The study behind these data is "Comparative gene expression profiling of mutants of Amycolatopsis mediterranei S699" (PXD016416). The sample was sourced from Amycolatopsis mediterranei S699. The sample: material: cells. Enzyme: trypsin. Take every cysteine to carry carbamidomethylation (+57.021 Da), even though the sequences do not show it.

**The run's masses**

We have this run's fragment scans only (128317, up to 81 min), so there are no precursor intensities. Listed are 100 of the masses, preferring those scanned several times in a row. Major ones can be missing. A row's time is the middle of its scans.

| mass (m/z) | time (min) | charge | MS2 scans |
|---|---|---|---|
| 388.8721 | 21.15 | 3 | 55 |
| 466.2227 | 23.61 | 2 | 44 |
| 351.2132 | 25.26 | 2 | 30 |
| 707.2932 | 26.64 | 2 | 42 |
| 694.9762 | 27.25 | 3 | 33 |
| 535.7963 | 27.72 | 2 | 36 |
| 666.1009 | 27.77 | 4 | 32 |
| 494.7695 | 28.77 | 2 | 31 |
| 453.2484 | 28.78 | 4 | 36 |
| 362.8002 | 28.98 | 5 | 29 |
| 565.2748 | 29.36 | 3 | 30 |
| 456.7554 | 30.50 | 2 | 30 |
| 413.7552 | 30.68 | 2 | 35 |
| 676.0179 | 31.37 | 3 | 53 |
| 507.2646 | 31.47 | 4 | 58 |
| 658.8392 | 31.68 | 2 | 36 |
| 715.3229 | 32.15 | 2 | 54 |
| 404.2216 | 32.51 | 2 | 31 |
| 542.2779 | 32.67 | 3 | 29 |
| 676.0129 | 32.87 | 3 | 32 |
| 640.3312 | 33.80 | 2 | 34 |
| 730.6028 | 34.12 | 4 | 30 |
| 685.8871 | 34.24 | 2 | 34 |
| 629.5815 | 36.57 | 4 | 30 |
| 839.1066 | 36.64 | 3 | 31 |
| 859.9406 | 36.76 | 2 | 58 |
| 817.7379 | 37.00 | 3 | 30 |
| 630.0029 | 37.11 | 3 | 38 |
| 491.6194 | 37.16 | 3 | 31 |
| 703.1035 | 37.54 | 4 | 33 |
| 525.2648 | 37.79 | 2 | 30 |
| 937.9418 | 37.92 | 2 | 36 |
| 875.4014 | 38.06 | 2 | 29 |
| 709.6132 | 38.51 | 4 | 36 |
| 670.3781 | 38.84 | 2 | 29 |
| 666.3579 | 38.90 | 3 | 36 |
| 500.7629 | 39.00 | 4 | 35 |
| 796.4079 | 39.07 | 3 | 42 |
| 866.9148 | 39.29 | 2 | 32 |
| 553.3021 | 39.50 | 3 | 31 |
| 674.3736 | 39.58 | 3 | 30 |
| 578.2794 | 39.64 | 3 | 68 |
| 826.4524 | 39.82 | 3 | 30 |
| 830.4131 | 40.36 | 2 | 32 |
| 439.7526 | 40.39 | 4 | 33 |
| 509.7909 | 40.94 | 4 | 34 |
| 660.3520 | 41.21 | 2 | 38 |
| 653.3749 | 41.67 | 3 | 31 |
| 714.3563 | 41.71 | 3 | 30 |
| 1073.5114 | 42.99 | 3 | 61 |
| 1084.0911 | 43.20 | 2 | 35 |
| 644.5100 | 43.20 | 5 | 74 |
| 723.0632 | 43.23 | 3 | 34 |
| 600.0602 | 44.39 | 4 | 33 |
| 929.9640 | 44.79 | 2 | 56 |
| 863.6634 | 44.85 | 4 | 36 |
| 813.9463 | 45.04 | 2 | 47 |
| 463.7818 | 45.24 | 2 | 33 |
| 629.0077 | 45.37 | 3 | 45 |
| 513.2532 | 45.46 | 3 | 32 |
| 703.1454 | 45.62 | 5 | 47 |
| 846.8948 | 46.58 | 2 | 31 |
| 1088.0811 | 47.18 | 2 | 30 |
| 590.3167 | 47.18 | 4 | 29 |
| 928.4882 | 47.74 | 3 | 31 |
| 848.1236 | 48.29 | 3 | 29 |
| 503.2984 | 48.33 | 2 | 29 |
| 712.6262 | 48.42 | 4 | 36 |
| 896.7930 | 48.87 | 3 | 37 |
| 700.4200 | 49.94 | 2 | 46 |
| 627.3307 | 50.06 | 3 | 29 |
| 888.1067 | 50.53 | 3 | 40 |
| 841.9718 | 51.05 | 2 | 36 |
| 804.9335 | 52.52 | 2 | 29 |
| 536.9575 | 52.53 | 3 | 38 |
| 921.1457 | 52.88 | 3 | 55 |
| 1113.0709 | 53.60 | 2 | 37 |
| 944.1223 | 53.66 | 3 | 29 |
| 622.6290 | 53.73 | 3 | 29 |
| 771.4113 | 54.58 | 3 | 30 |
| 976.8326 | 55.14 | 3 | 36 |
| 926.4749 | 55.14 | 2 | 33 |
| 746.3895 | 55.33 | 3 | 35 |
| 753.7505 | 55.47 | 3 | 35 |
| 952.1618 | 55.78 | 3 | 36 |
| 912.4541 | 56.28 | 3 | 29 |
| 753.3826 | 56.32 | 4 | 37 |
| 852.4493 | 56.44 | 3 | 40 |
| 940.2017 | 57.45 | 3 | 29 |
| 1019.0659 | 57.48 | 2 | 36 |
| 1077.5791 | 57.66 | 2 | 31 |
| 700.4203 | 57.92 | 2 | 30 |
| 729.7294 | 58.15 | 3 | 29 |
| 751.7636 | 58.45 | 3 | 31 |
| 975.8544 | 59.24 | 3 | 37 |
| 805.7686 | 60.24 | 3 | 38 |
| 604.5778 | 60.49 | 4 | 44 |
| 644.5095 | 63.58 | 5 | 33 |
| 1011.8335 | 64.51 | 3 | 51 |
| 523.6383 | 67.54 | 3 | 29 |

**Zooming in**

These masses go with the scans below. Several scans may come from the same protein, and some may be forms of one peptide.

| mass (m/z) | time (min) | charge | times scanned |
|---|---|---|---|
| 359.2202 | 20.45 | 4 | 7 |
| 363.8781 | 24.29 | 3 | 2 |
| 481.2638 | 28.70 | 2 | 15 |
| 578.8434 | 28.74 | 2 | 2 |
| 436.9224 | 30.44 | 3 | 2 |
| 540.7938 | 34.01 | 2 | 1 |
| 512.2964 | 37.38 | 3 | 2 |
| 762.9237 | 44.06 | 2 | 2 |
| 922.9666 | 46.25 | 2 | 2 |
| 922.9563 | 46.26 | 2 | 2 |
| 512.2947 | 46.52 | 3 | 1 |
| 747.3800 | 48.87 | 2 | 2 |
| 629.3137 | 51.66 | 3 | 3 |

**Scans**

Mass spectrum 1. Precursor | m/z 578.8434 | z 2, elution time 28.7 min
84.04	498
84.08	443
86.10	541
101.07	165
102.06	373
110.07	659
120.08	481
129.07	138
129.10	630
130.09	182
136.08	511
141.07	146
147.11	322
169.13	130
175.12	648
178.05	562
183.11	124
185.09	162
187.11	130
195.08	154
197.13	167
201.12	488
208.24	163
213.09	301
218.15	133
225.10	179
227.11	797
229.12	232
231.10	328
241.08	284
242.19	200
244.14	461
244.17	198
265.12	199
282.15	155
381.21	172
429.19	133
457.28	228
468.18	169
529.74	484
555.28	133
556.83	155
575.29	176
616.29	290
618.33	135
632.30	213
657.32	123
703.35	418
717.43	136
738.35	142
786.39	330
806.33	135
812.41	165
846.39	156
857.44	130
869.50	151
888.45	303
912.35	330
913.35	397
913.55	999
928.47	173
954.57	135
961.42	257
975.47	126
Possible peptides:
1. SRPVITNTIR | 90%
From: Chromosome partitioning protein ParB (RAM_47990, A0A9R0P7Y0)
Fragment matches: 175.12 is y1; 717.43 is y6; 913.55 is y8; 457.28 is y8^2; 244.14 is b2; 227.11 is b2-NH3; 86.10 is imm. L/I

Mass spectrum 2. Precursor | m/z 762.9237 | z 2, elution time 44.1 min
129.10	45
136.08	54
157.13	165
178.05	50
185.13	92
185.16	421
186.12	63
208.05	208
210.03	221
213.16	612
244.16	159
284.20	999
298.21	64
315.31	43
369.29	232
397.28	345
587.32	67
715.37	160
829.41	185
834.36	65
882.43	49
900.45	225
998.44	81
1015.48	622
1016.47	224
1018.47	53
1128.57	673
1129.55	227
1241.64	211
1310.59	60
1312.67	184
Possible peptides:
1. IVAIIDANGANQTPK | 99%
From: Chromosome partitioning protein ParB (RAM_47990, A0A9R0P7Y0)
Fragment matches: 244.16 is y2; 587.32 is y5; 715.37 is y7; 829.41 is y8; 900.45 is y9; 1015.48 is y10; 1128.57 is y11; 1241.64 is y12; 1312.67 is y13; 213.16 is b2; 284.20 is b3; 397.28 is b4; 129.10 is y1-H2O; 882.43 is y9-H2O; 998.44 is y10-NH3; 185.16 is a2; 369.29 is a4; 157.13 is internal-AI-CO; 185.13 is internal-AI; 298.21 is internal-AII

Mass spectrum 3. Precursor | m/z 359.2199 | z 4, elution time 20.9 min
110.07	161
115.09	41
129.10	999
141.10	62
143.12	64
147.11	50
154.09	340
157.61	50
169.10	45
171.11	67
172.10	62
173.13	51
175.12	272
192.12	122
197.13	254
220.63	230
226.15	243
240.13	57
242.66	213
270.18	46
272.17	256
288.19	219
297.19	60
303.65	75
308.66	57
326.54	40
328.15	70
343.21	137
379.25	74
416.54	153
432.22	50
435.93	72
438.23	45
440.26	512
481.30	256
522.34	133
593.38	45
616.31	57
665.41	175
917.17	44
Possible peptides:
1. KSEKPAKPKPAPR | 99%
From: Chromosome partitioning protein ParB (RAM_47990, A0A9R0P7Y0)
Fragment matches: 175.12 is y1; 272.17 is y2; 343.21 is y3; 440.26 is y4; 220.63 is y4^2; 665.41 is y6; 481.30 is y9^2; 435.93 is y12^3; 328.15 is b3-NH3; 297.19 is internal-KPA; 522.34 is internal-PAKPK

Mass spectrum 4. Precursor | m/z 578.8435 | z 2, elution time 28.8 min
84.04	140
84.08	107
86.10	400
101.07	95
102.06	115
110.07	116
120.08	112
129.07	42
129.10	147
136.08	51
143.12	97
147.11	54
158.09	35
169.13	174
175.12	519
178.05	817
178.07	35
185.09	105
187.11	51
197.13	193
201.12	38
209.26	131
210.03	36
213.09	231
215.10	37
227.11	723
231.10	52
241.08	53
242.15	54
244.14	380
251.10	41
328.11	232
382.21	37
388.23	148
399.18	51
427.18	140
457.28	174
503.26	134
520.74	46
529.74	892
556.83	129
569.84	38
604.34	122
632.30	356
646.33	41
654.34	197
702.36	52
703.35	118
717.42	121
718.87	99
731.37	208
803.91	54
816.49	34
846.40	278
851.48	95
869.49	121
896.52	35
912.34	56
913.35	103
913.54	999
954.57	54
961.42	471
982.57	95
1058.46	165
Same precursor as scan 1 and at about the same time. The peaks in common include that scan's b2, y1, y6, y8 and y8^2.
Possible peptides:
1. SRPVITNTIR | 99%
From: Chromosome partitioning protein ParB (RAM_47990, A0A9R0P7Y0)
Fragment matches: 175.12 is y1; 604.34 is y5; 717.42 is y6; 816.49 is y7; 913.54 is y8; 457.28 is y8^2; 244.14 is b2; 869.49 is b8; 982.57 is b9; 158.09 is y1-NH3; 896.52 is y8-NH3; 227.11 is b2-NH3; 851.48 is b8-H2O; 954.57 is a9; 569.84 is p-H2O^2; 86.10 is imm. L/I

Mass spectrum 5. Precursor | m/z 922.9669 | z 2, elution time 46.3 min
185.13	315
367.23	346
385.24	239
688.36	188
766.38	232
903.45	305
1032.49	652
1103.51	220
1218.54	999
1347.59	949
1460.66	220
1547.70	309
Possible peptides:
1. ALLSLEDAESQEELAAR | 99%
From: Chromosome partitioning protein ParB (RAM_47990, A0A9R0P7Y0)
Fragment matches: 688.36 is y6; 903.45 is y8; 1032.49 is y9; 1103.51 is y10; 1218.54 is y11; 1347.59 is y12; 1460.66 is y13; 1547.70 is y14; 185.13 is b2; 385.24 is b4; 367.23 is b4-H2O

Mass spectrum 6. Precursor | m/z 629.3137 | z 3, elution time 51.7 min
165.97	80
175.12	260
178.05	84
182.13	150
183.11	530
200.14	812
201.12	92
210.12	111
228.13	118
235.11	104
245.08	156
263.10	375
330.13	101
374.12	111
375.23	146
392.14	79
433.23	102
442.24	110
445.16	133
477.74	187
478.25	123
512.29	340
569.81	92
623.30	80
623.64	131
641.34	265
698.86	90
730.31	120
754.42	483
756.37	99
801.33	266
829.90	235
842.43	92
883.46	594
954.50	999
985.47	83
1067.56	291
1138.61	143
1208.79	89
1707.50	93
Possible peptides:
1. QVFDEEALAELEHSIR | 99%
From: Chromosome partitioning protein ParB (RAM_47990, A0A9R0P7Y0)
Fragment matches: 175.12 is y1; 375.23 is y3; 512.29 is y4; 641.34 is y5; 754.42 is y6; 883.46 is y7; 442.24 is y7^2; 954.50 is y8; 477.74 is y8^2; 1067.56 is y9; 1138.61 is y10; 569.81 is y10^2; 698.86 is y12^2; 756.37 is y13^2; 829.90 is y14^2; 228.13 is b2; 433.23 is y7-H2O^2; 210.12 is b2-H2O; 730.31 is b6-H2O; 801.33 is b7-H2O; 985.47 is b9-H2O; 200.14 is a2; 623.30 is p-H2O^3; 623.64 is p-NH3^3; 183.11 is internal-SI-H2O; 201.12 is internal-SI; 235.11 is internal-FD-CO; 245.08 is internal-DE; 263.10 is internal-FD; 374.12 is internal-DEE; 392.14 is internal-FDE; 445.16 is internal-DEEA

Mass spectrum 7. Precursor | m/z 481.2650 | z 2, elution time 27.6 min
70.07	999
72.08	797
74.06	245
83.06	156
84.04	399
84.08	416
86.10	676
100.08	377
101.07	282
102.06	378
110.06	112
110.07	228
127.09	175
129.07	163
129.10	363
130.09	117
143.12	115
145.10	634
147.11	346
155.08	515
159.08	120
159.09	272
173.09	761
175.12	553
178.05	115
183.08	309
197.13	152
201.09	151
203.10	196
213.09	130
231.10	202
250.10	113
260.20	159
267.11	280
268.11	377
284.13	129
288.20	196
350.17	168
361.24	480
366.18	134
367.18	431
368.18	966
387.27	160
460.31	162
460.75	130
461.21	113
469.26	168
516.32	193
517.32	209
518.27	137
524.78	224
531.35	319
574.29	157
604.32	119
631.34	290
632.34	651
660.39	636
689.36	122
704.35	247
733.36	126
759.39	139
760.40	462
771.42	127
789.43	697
Possible peptides:
1. ATEEAVTLK | 99%
From: Chromosome partitioning protein ParB (RAM_47990, A0A9R0P7Y0)
Fragment matches: 147.11 is y1; 260.20 is y2; 361.24 is y3; 460.31 is y4; 531.35 is y5; 660.39 is y6; 789.43 is y7; 173.09 is b2; 129.10 is y1-H2O; 130.09 is y1-NH3; 771.42 is y7-H2O; 155.08 is b2-H2O; 284.13 is b3-H2O; 145.10 is a2; 72.08 is imm. V; 74.06 is imm. T; 84.04 is imm. E-H2O; 84.08 is imm. K-NH3; 86.10 is imm. L/I; 102.06 is imm. E

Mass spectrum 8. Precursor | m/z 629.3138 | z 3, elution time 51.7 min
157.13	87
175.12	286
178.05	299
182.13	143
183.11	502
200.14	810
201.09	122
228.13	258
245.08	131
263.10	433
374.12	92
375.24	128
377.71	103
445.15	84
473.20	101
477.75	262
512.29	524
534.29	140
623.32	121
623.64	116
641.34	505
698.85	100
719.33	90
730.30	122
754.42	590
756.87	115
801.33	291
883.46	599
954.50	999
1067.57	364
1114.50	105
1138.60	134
Same precursor as scan 6 and at about the same time. Shared peaks include that scan's y4, y5, y6, y7, y8, y8^2, y9 and y12^2.
Possible peptides:
1. QVFDEEALAELEHSIR | 99%
From: Chromosome partitioning protein ParB (RAM_47990, A0A9R0P7Y0)
Fragment matches: 175.12 is y1; 375.24 is y3; 512.29 is y4; 641.34 is y5; 754.42 is y6; 377.71 is y6^2; 883.46 is y7; 954.50 is y8; 477.75 is y8^2; 1067.57 is y9; 534.29 is y9^2; 698.85 is y12^2; 228.13 is b2; 473.20 is b4-NH3; 730.30 is b6-H2O; 801.33 is b7-H2O; 1114.50 is b10-H2O; 200.14 is a2; 623.32 is p-H2O^3; 623.64 is p-NH3^3; 201.09 is internal-EA; 245.08 is internal-DE; 263.10 is internal-FD; 374.12 is internal-DEE; 445.15 is internal-DEEA

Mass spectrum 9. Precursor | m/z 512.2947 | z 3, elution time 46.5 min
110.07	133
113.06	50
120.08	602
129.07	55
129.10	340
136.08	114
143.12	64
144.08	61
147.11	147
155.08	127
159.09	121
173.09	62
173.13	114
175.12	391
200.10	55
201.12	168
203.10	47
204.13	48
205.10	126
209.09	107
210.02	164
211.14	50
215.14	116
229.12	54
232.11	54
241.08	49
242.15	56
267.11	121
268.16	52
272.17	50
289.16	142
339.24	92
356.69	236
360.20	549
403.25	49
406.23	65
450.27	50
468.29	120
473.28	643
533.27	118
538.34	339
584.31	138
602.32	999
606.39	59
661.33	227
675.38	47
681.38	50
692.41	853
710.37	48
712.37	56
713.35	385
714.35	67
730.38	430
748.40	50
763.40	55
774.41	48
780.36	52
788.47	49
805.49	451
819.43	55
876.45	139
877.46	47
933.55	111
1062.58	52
Possible peptides:
1. KPIQAPGLQELANR | 99%
From: Chromosome partitioning protein ParB (RAM_47990, A0A9R0P7Y0)
Fragment matches: 175.12 is y1; 289.16 is y2; 360.20 is y3; 473.28 is y4; 602.32 is y5; 730.38 is y6; 339.24 is b3; 538.34 is b5; 692.41 is b7; 805.49 is b8; 403.25 is b8^2; 933.55 is b9; 584.31 is y5-H2O; 712.37 is y6-H2O; 713.35 is y6-NH3; 356.69 is y6-H2O^2; 450.27 is b4-NH3; 675.38 is b7-NH3; 788.47 is b8-NH3; 155.08 is internal-PG; 200.10 is internal-QA; 211.14 is internal-PI; 242.15 is internal-IQ; 268.16 is internal-PGL

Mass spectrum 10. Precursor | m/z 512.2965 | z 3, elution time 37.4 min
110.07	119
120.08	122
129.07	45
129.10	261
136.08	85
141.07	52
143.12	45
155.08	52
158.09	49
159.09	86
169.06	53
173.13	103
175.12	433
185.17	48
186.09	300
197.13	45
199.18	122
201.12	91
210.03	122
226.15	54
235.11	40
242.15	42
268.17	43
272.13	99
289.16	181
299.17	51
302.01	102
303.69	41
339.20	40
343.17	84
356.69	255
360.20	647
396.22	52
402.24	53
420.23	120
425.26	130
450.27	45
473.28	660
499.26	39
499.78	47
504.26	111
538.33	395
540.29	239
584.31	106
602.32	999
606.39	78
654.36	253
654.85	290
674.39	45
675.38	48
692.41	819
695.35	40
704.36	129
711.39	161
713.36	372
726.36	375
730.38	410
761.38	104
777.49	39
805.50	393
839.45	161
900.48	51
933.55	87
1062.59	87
Same precursor as scan 9, but 9 min earlier. Recurring here: scan 9's b7, b9, y1, y2, y3, y4, y5 and y6.
Possible peptides:
1. KPIQAPGLQELANR | 99%
From: Chromosome partitioning protein ParB (RAM_47990, A0A9R0P7Y0)
Fragment matches: 175.12 is y1; 289.16 is y2; 360.20 is y3; 473.28 is y4; 602.32 is y5; 730.38 is y6; 226.15 is b2; 538.33 is b5; 692.41 is b7; 933.55 is b9; 1062.59 is b10; 158.09 is y1-NH3; 272.13 is y2-NH3; 343.17 is y3-NH3; 584.31 is y5-H2O; 713.36 is y6-NH3; 356.69 is y6-H2O^2; 450.27 is b4-NH3; 674.39 is b7-H2O; 675.38 is b7-NH3; 155.08 is internal-PG; 186.09 is internal-AN; 242.15 is internal-IQ; 268.17 is internal-PGL; 299.17 is internal-GLQ; 339.20 is internal-PIQ; 396.22 is internal-PGLQ

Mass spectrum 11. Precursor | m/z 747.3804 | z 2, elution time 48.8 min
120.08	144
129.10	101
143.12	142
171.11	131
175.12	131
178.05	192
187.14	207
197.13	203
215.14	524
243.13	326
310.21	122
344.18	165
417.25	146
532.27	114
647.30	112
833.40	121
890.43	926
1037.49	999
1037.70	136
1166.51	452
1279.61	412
Possible peptides:
1. ITLEFGSVDDLER | 99%
From: Chromosome partitioning protein ParB (RAM_47990, A0A9R0P7Y0)
Fragment matches: 175.12 is y1; 417.25 is y3; 532.27 is y4; 647.30 is y5; 833.40 is y7; 890.43 is y8; 1037.49 is y9; 1279.61 is y11; 215.14 is b2; 197.13 is b2-H2O; 310.21 is b3-H2O; 187.14 is a2; 243.13 is internal-LE; 344.18 is internal-TLE; 120.08 is imm. F

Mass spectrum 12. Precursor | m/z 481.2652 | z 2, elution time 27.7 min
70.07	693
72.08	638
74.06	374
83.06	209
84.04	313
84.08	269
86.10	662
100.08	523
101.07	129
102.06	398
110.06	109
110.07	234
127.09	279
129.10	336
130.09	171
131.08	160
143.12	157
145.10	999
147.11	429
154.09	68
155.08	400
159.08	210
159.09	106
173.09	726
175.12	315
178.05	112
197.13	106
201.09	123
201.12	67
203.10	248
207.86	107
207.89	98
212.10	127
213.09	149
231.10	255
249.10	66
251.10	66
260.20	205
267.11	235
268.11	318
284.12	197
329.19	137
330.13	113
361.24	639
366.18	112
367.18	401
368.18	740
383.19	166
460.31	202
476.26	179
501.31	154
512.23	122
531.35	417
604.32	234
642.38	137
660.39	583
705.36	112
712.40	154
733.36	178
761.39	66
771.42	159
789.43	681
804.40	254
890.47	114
The same precursor as scan 7 and at about the same time. The peaks in common include that scan's b2, y1, y2, y3, y4, y5, y6 and y7.
Possible peptides:
1. ATEEAVTLK | 99%
From: Chromosome partitioning protein ParB (RAM_47990, A0A9R0P7Y0)
Fragment matches: 147.11 is y1; 260.20 is y2; 361.24 is y3; 460.31 is y4; 531.35 is y5; 660.39 is y6; 789.43 is y7; 173.09 is b2; 129.10 is y1-H2O; 130.09 is y1-NH3; 642.38 is y6-H2O; 771.42 is y7-H2O; 155.08 is b2-H2O; 284.12 is b3-H2O; 145.10 is a2; 201.09 is internal-EA; 201.12 is internal-VT; 203.10 is internal-TE-CO; 213.09 is internal-TE-H2O; 231.10 is internal-TE; 330.13 is internal-EEA; 72.08 is imm. V; 74.06 is imm. T; 84.04 is imm. E-H2O; 84.08 is imm. K-NH3; 86.10 is imm. L/I; 102.06 is imm. E
Probable co-eluting peptide: ASAEQFGPR, 2+, precursor 481.74. Ions: 159.08 is b2; 175.12 is y1; 329.19 is y3; 476.26 is y4; 604.32 is y5; 733.36 is y6; 804.40 is y7

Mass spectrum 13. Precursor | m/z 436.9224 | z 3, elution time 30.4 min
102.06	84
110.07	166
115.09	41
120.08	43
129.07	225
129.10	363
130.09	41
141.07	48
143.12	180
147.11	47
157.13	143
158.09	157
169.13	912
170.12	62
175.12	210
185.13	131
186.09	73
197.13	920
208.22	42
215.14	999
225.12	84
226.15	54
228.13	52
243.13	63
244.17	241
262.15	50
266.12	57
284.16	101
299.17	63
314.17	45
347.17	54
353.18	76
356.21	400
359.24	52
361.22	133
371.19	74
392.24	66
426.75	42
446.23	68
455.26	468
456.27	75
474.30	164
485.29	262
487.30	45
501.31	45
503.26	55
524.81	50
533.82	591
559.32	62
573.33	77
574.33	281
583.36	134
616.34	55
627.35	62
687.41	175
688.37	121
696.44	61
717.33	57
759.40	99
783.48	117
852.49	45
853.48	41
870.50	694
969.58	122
Possible peptides:
1. EIPVSSIKPNPK | 99%
From: Chromosome partitioning protein ParB (RAM_47990, A0A9R0P7Y0)
Fragment matches: 147.11 is y1; 244.17 is y2; 455.26 is y4; 228.13 is y4^2; 583.36 is y5; 696.44 is y6; 783.48 is y7; 392.24 is y7^2; 870.50 is y8; 969.58 is y9; 485.29 is y9^2; 533.82 is y10^2; 356.21 is y10^3; 243.13 is b2; 129.10 is y1-H2O; 130.09 is y1-NH3; 226.15 is y2-H2O; 852.49 is y8-H2O; 853.48 is y8-NH3; 426.75 is y8-H2O^2; 524.81 is y10-H2O^2; 225.12 is b2-H2O; 102.06 is a1; 215.14 is a2; 169.13 is internal-PV-CO; 197.13 is internal-PV; 284.16 is internal-PVS; 371.19 is internal-PVSS
Probable co-eluting peptide: NALSAQLR, 2+, precursor 436.75. Ions: 175.12 is y1; 186.09 is b2; 299.17 is b3; 487.30 is y4; 574.33 is y5; 687.41 is y6

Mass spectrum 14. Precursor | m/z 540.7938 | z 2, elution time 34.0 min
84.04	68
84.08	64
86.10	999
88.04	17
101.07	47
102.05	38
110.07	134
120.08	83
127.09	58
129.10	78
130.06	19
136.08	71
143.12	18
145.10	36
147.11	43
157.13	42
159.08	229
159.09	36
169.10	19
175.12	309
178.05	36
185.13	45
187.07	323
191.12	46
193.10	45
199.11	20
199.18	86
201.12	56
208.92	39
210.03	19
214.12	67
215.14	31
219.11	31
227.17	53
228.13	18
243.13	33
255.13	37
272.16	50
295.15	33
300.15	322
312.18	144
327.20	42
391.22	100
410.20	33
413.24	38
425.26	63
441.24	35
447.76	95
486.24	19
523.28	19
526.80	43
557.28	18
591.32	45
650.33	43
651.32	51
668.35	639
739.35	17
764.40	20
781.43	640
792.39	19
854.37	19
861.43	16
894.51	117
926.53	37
Possible peptides:
1. DALLENIHR | 99%
From: Chromosome partitioning protein ParB (RAM_47990, A0A9R0P7Y0)
Fragment matches: 175.12 is y1; 312.18 is y2; 425.26 is y3; 668.35 is y5; 781.43 is y6; 391.22 is y6^2; 894.51 is y7; 447.76 is y7^2; 187.07 is b2; 300.15 is b3; 413.24 is b4; 295.15 is y2-NH3; 650.33 is y5-H2O; 651.32 is y5-NH3; 764.40 is y6-NH3; 88.04 is a1; 159.08 is a2; 272.16 is a3; 157.13 is internal-AL-CO; 185.13 is internal-AL; 199.18 is internal-LL-CO; 215.14 is internal-LE-CO; 227.17 is internal-LL; 228.13 is internal-NI; 243.13 is internal-LE; 84.04 is imm. E-H2O; 86.10 is imm. L/I; 102.05 is imm. E; 110.07 is imm. H

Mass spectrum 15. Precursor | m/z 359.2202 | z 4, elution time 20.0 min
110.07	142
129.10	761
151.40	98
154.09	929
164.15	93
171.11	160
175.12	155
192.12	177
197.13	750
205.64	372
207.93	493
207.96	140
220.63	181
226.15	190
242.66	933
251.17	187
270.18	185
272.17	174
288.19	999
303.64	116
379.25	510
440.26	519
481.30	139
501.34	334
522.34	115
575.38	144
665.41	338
Same precursor as scan 3. Recurring here: that scan's y1, y2, y4, y4^2, y6 and y9^2.
Possible peptides:
1. KSEKPAKPKPAPR | 90%
From: Chromosome partitioning protein ParB (RAM_47990, A0A9R0P7Y0)
Fragment matches: 175.12 is y1; 272.17 is y2; 440.26 is y4; 220.63 is y4^2; 665.41 is y6; 481.30 is y9^2

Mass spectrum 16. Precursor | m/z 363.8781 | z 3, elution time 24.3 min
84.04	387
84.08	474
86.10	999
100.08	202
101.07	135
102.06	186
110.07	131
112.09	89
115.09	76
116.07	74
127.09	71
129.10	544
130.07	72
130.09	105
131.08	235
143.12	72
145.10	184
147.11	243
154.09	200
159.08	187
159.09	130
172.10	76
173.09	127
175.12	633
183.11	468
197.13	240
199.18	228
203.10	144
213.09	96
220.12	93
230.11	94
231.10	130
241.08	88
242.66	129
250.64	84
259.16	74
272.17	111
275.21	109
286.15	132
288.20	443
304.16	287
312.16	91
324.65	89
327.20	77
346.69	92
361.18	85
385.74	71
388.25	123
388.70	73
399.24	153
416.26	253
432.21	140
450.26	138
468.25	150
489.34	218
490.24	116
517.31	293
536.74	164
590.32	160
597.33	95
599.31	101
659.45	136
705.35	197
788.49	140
Against scan 12, the neutral mass is about 128.10 Da heavier. Recurring here: that scan's b2 and y1. Shifted by that mass: scan 12's y3 to 489.34 (y4 here), y5 to 659.45 (y6 here), y6 to 788.49 (y7 here).
Possible peptides:
1. ATEEAVTLKK | 99%
From: Chromosome partitioning protein ParB (RAM_47990, A0A9R0P7Y0)
Fragment matches: 147.11 is y1; 275.21 is y2; 489.34 is y4; 659.45 is y6; 788.49 is y7; 173.09 is b2; 129.10 is y1-H2O; 130.09 is y1-NH3; 385.74 is y7-H2O^2; 450.26 is y8-H2O^2; 145.10 is a2; 84.04 is imm. E-H2O; 84.08 is imm. K-NH3; 86.10 is imm. L/I; 102.06 is imm. E

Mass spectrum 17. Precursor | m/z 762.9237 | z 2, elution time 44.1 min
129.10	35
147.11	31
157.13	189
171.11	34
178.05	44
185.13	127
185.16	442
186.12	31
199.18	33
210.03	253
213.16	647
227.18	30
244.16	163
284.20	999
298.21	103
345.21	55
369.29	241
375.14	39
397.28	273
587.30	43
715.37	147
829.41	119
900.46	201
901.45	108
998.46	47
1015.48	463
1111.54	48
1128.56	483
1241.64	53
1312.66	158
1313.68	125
Same precursor as scan 2 and at about the same time. Shared peaks include scan 2's b4, y2, y7, y8, y9, y10, y11 and y12.
Possible peptides:
1. IVAIIDANGANQTPK | 99%
From: Chromosome partitioning protein ParB (RAM_47990, A0A9R0P7Y0)
Fragment matches: 147.11 is y1; 244.16 is y2; 345.21 is y3; 715.37 is y7; 829.41 is y8; 900.46 is y9; 1015.48 is y10; 1128.56 is y11; 1241.64 is y12; 213.16 is b2; 284.20 is b3; 397.28 is b4; 129.10 is y1-H2O; 998.46 is y10-NH3; 1111.54 is y11-NH3; 185.16 is a2; 369.29 is a4; 157.13 is internal-AI-CO; 171.11 is internal-VA; 185.13 is internal-AI; 199.18 is internal-II-CO; 227.18 is internal-II; 298.21 is internal-AII

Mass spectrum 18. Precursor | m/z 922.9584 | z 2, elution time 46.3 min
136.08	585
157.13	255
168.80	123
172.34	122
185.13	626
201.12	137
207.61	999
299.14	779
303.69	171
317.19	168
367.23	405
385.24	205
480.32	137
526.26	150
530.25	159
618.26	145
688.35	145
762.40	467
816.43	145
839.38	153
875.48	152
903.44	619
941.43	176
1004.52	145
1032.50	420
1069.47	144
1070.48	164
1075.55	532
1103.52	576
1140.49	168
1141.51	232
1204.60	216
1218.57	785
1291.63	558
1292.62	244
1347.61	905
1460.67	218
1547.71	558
The same precursor as scan 5 and at about the same time. Shared peaks include scan 5's y6, y8, y9, y10, y11, y12, y13 and y14.
Possible peptides:
1. ALLSLEDAESQEELAAR | 90%
From: Chromosome partitioning protein ParB (RAM_47990, A0A9R0P7Y0)
Fragment matches: 317.19 is y3; 688.35 is y6; 816.43 is y7; 903.44 is y8; 1032.50 is y9; 1103.52 is y10; 1218.57 is y11; 1347.61 is y12; 1460.67 is y13; 1547.71 is y14; 185.13 is b2; 385.24 is b4; 367.23 is b4-H2O; 480.32 is b5-H2O; 157.13 is a2; 201.12 is internal-LS
Probable co-eluting peptide: YYGGLSEAEISEAAGISK, 2+, precursor 922.95. Ions: 762.40 is y8; 875.48 is y9; 1004.52 is y10; 1075.55 is y11; 1204.60 is y12; 1291.63 is y13

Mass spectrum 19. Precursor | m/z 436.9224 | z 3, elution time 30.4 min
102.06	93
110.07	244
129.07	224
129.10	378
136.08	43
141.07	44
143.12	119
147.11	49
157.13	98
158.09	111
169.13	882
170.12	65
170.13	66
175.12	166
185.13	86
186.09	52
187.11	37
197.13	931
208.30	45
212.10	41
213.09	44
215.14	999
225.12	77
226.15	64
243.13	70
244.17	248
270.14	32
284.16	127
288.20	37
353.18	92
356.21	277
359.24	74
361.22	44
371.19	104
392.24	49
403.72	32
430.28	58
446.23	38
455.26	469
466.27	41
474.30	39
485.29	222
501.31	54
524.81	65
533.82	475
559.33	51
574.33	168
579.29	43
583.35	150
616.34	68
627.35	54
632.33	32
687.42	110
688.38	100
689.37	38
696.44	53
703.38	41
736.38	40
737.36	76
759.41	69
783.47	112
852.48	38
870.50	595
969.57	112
The same precursor as scan 13 and at about the same time. Recurring here: that scan's y6, y7, y7^2, y8, y9, y9^2, y10^2 and y10^3.
Possible peptides:
1. EIPVSSIKPNPK | 99%
From: Chromosome partitioning protein ParB (RAM_47990, A0A9R0P7Y0)
Fragment matches: 147.11 is y1; 244.17 is y2; 455.26 is y4; 583.35 is y5; 696.44 is y6; 783.47 is y7; 392.24 is y7^2; 870.50 is y8; 969.57 is y9; 485.29 is y9^2; 533.82 is y10^2; 356.21 is y10^3; 243.13 is b2; 129.10 is y1-H2O; 226.15 is y2-H2O; 524.81 is y10-H2O^2; 225.12 is b2-H2O; 102.06 is a1; 215.14 is a2; 169.13 is internal-PV-CO; 187.11 is internal-VS; 197.13 is internal-PV; 212.10 is internal-PN; 284.16 is internal-PVS; 371.19 is internal-PVSS

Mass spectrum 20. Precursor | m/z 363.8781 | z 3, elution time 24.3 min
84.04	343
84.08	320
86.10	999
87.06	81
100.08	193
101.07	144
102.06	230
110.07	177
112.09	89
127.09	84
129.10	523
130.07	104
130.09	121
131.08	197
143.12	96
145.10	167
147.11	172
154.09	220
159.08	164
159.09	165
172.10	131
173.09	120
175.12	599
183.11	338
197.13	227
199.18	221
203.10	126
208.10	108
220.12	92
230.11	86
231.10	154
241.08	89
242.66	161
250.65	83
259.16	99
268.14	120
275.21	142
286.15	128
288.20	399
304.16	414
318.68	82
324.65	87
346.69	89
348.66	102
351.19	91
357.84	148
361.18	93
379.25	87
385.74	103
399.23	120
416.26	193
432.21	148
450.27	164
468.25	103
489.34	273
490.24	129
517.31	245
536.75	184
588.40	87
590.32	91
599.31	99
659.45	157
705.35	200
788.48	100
The same precursor as scan 16 and at about the same time. Recurring here: scan 16's b2, y1, y2, y4, y6 and y7.
Possible peptides:
1. ATEEAVTLKK | 99%
From: Chromosome partitioning protein ParB (RAM_47990, A0A9R0P7Y0)
Fragment matches: 147.11 is y1; 275.21 is y2; 489.34 is y4; 588.40 is y5; 659.45 is y6; 788.48 is y7; 173.09 is b2; 129.10 is y1-H2O; 130.09 is y1-NH3; 385.74 is y7-H2O^2; 450.27 is y8-H2O^2; 145.10 is a2; 84.04 is imm. E-H2O; 84.08 is imm. K-NH3; 86.10 is imm. L/I; 102.06 is imm. E

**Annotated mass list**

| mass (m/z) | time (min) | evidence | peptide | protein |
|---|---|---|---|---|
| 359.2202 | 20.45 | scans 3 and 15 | KSEKPAKPKPAPR | Chromosome partitioning protein ParB (A0A9R0P7Y0) |
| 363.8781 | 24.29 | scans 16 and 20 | ATEEAVTLKK | Chromosome partitioning protein ParB (A0A9R0P7Y0) |
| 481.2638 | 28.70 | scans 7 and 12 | ATEEAVTLK | Chromosome partitioning protein ParB (A0A9R0P7Y0) |
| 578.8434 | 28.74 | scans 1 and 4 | SRPVITNTIR | Chromosome partitioning protein ParB (A0A9R0P7Y0) |
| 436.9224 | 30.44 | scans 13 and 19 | EIPVSSIKPNPK | Chromosome partitioning protein ParB (A0A9R0P7Y0) |
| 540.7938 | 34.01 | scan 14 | DALLENIHR | Chromosome partitioning protein ParB (A0A9R0P7Y0) |
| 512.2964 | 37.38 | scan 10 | KPIQAPGLQELANR | Chromosome partitioning protein ParB (A0A9R0P7Y0) |
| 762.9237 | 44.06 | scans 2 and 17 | IVAIIDANGANQTPK | Chromosome partitioning protein ParB (A0A9R0P7Y0) |
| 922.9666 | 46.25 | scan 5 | ALLSLEDAESQEELAAR | Chromosome partitioning protein ParB (A0A9R0P7Y0) |
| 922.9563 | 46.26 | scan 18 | ALLSLEDAESQEELAAR | Chromosome partitioning protein ParB (A0A9R0P7Y0) |
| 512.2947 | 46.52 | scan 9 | KPIQAPGLQELANR | Chromosome partitioning protein ParB (A0A9R0P7Y0) |
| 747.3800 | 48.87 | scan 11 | ITLEFGSVDDLER | Chromosome partitioning protein ParB (A0A9R0P7Y0) |
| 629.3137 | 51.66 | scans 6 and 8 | QVFDEEALAELEHSIR | Chromosome partitioning protein ParB (A0A9R0P7Y0) |

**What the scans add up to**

- Scans 1, 2, 3, 4, 5, 6, 7, 8, 9, 10, 11, 12, 13, 14, 15, 16, 17, 18, 19 and 20: 11 peptides of Chromosome partitioning protein ParB (RAM_47990, A0A9R0P7Y0). These scans cover residues 66-77, 81-96, 149-157, 190-199, 223-239, 249-284 and 304-331 of its 333 residues.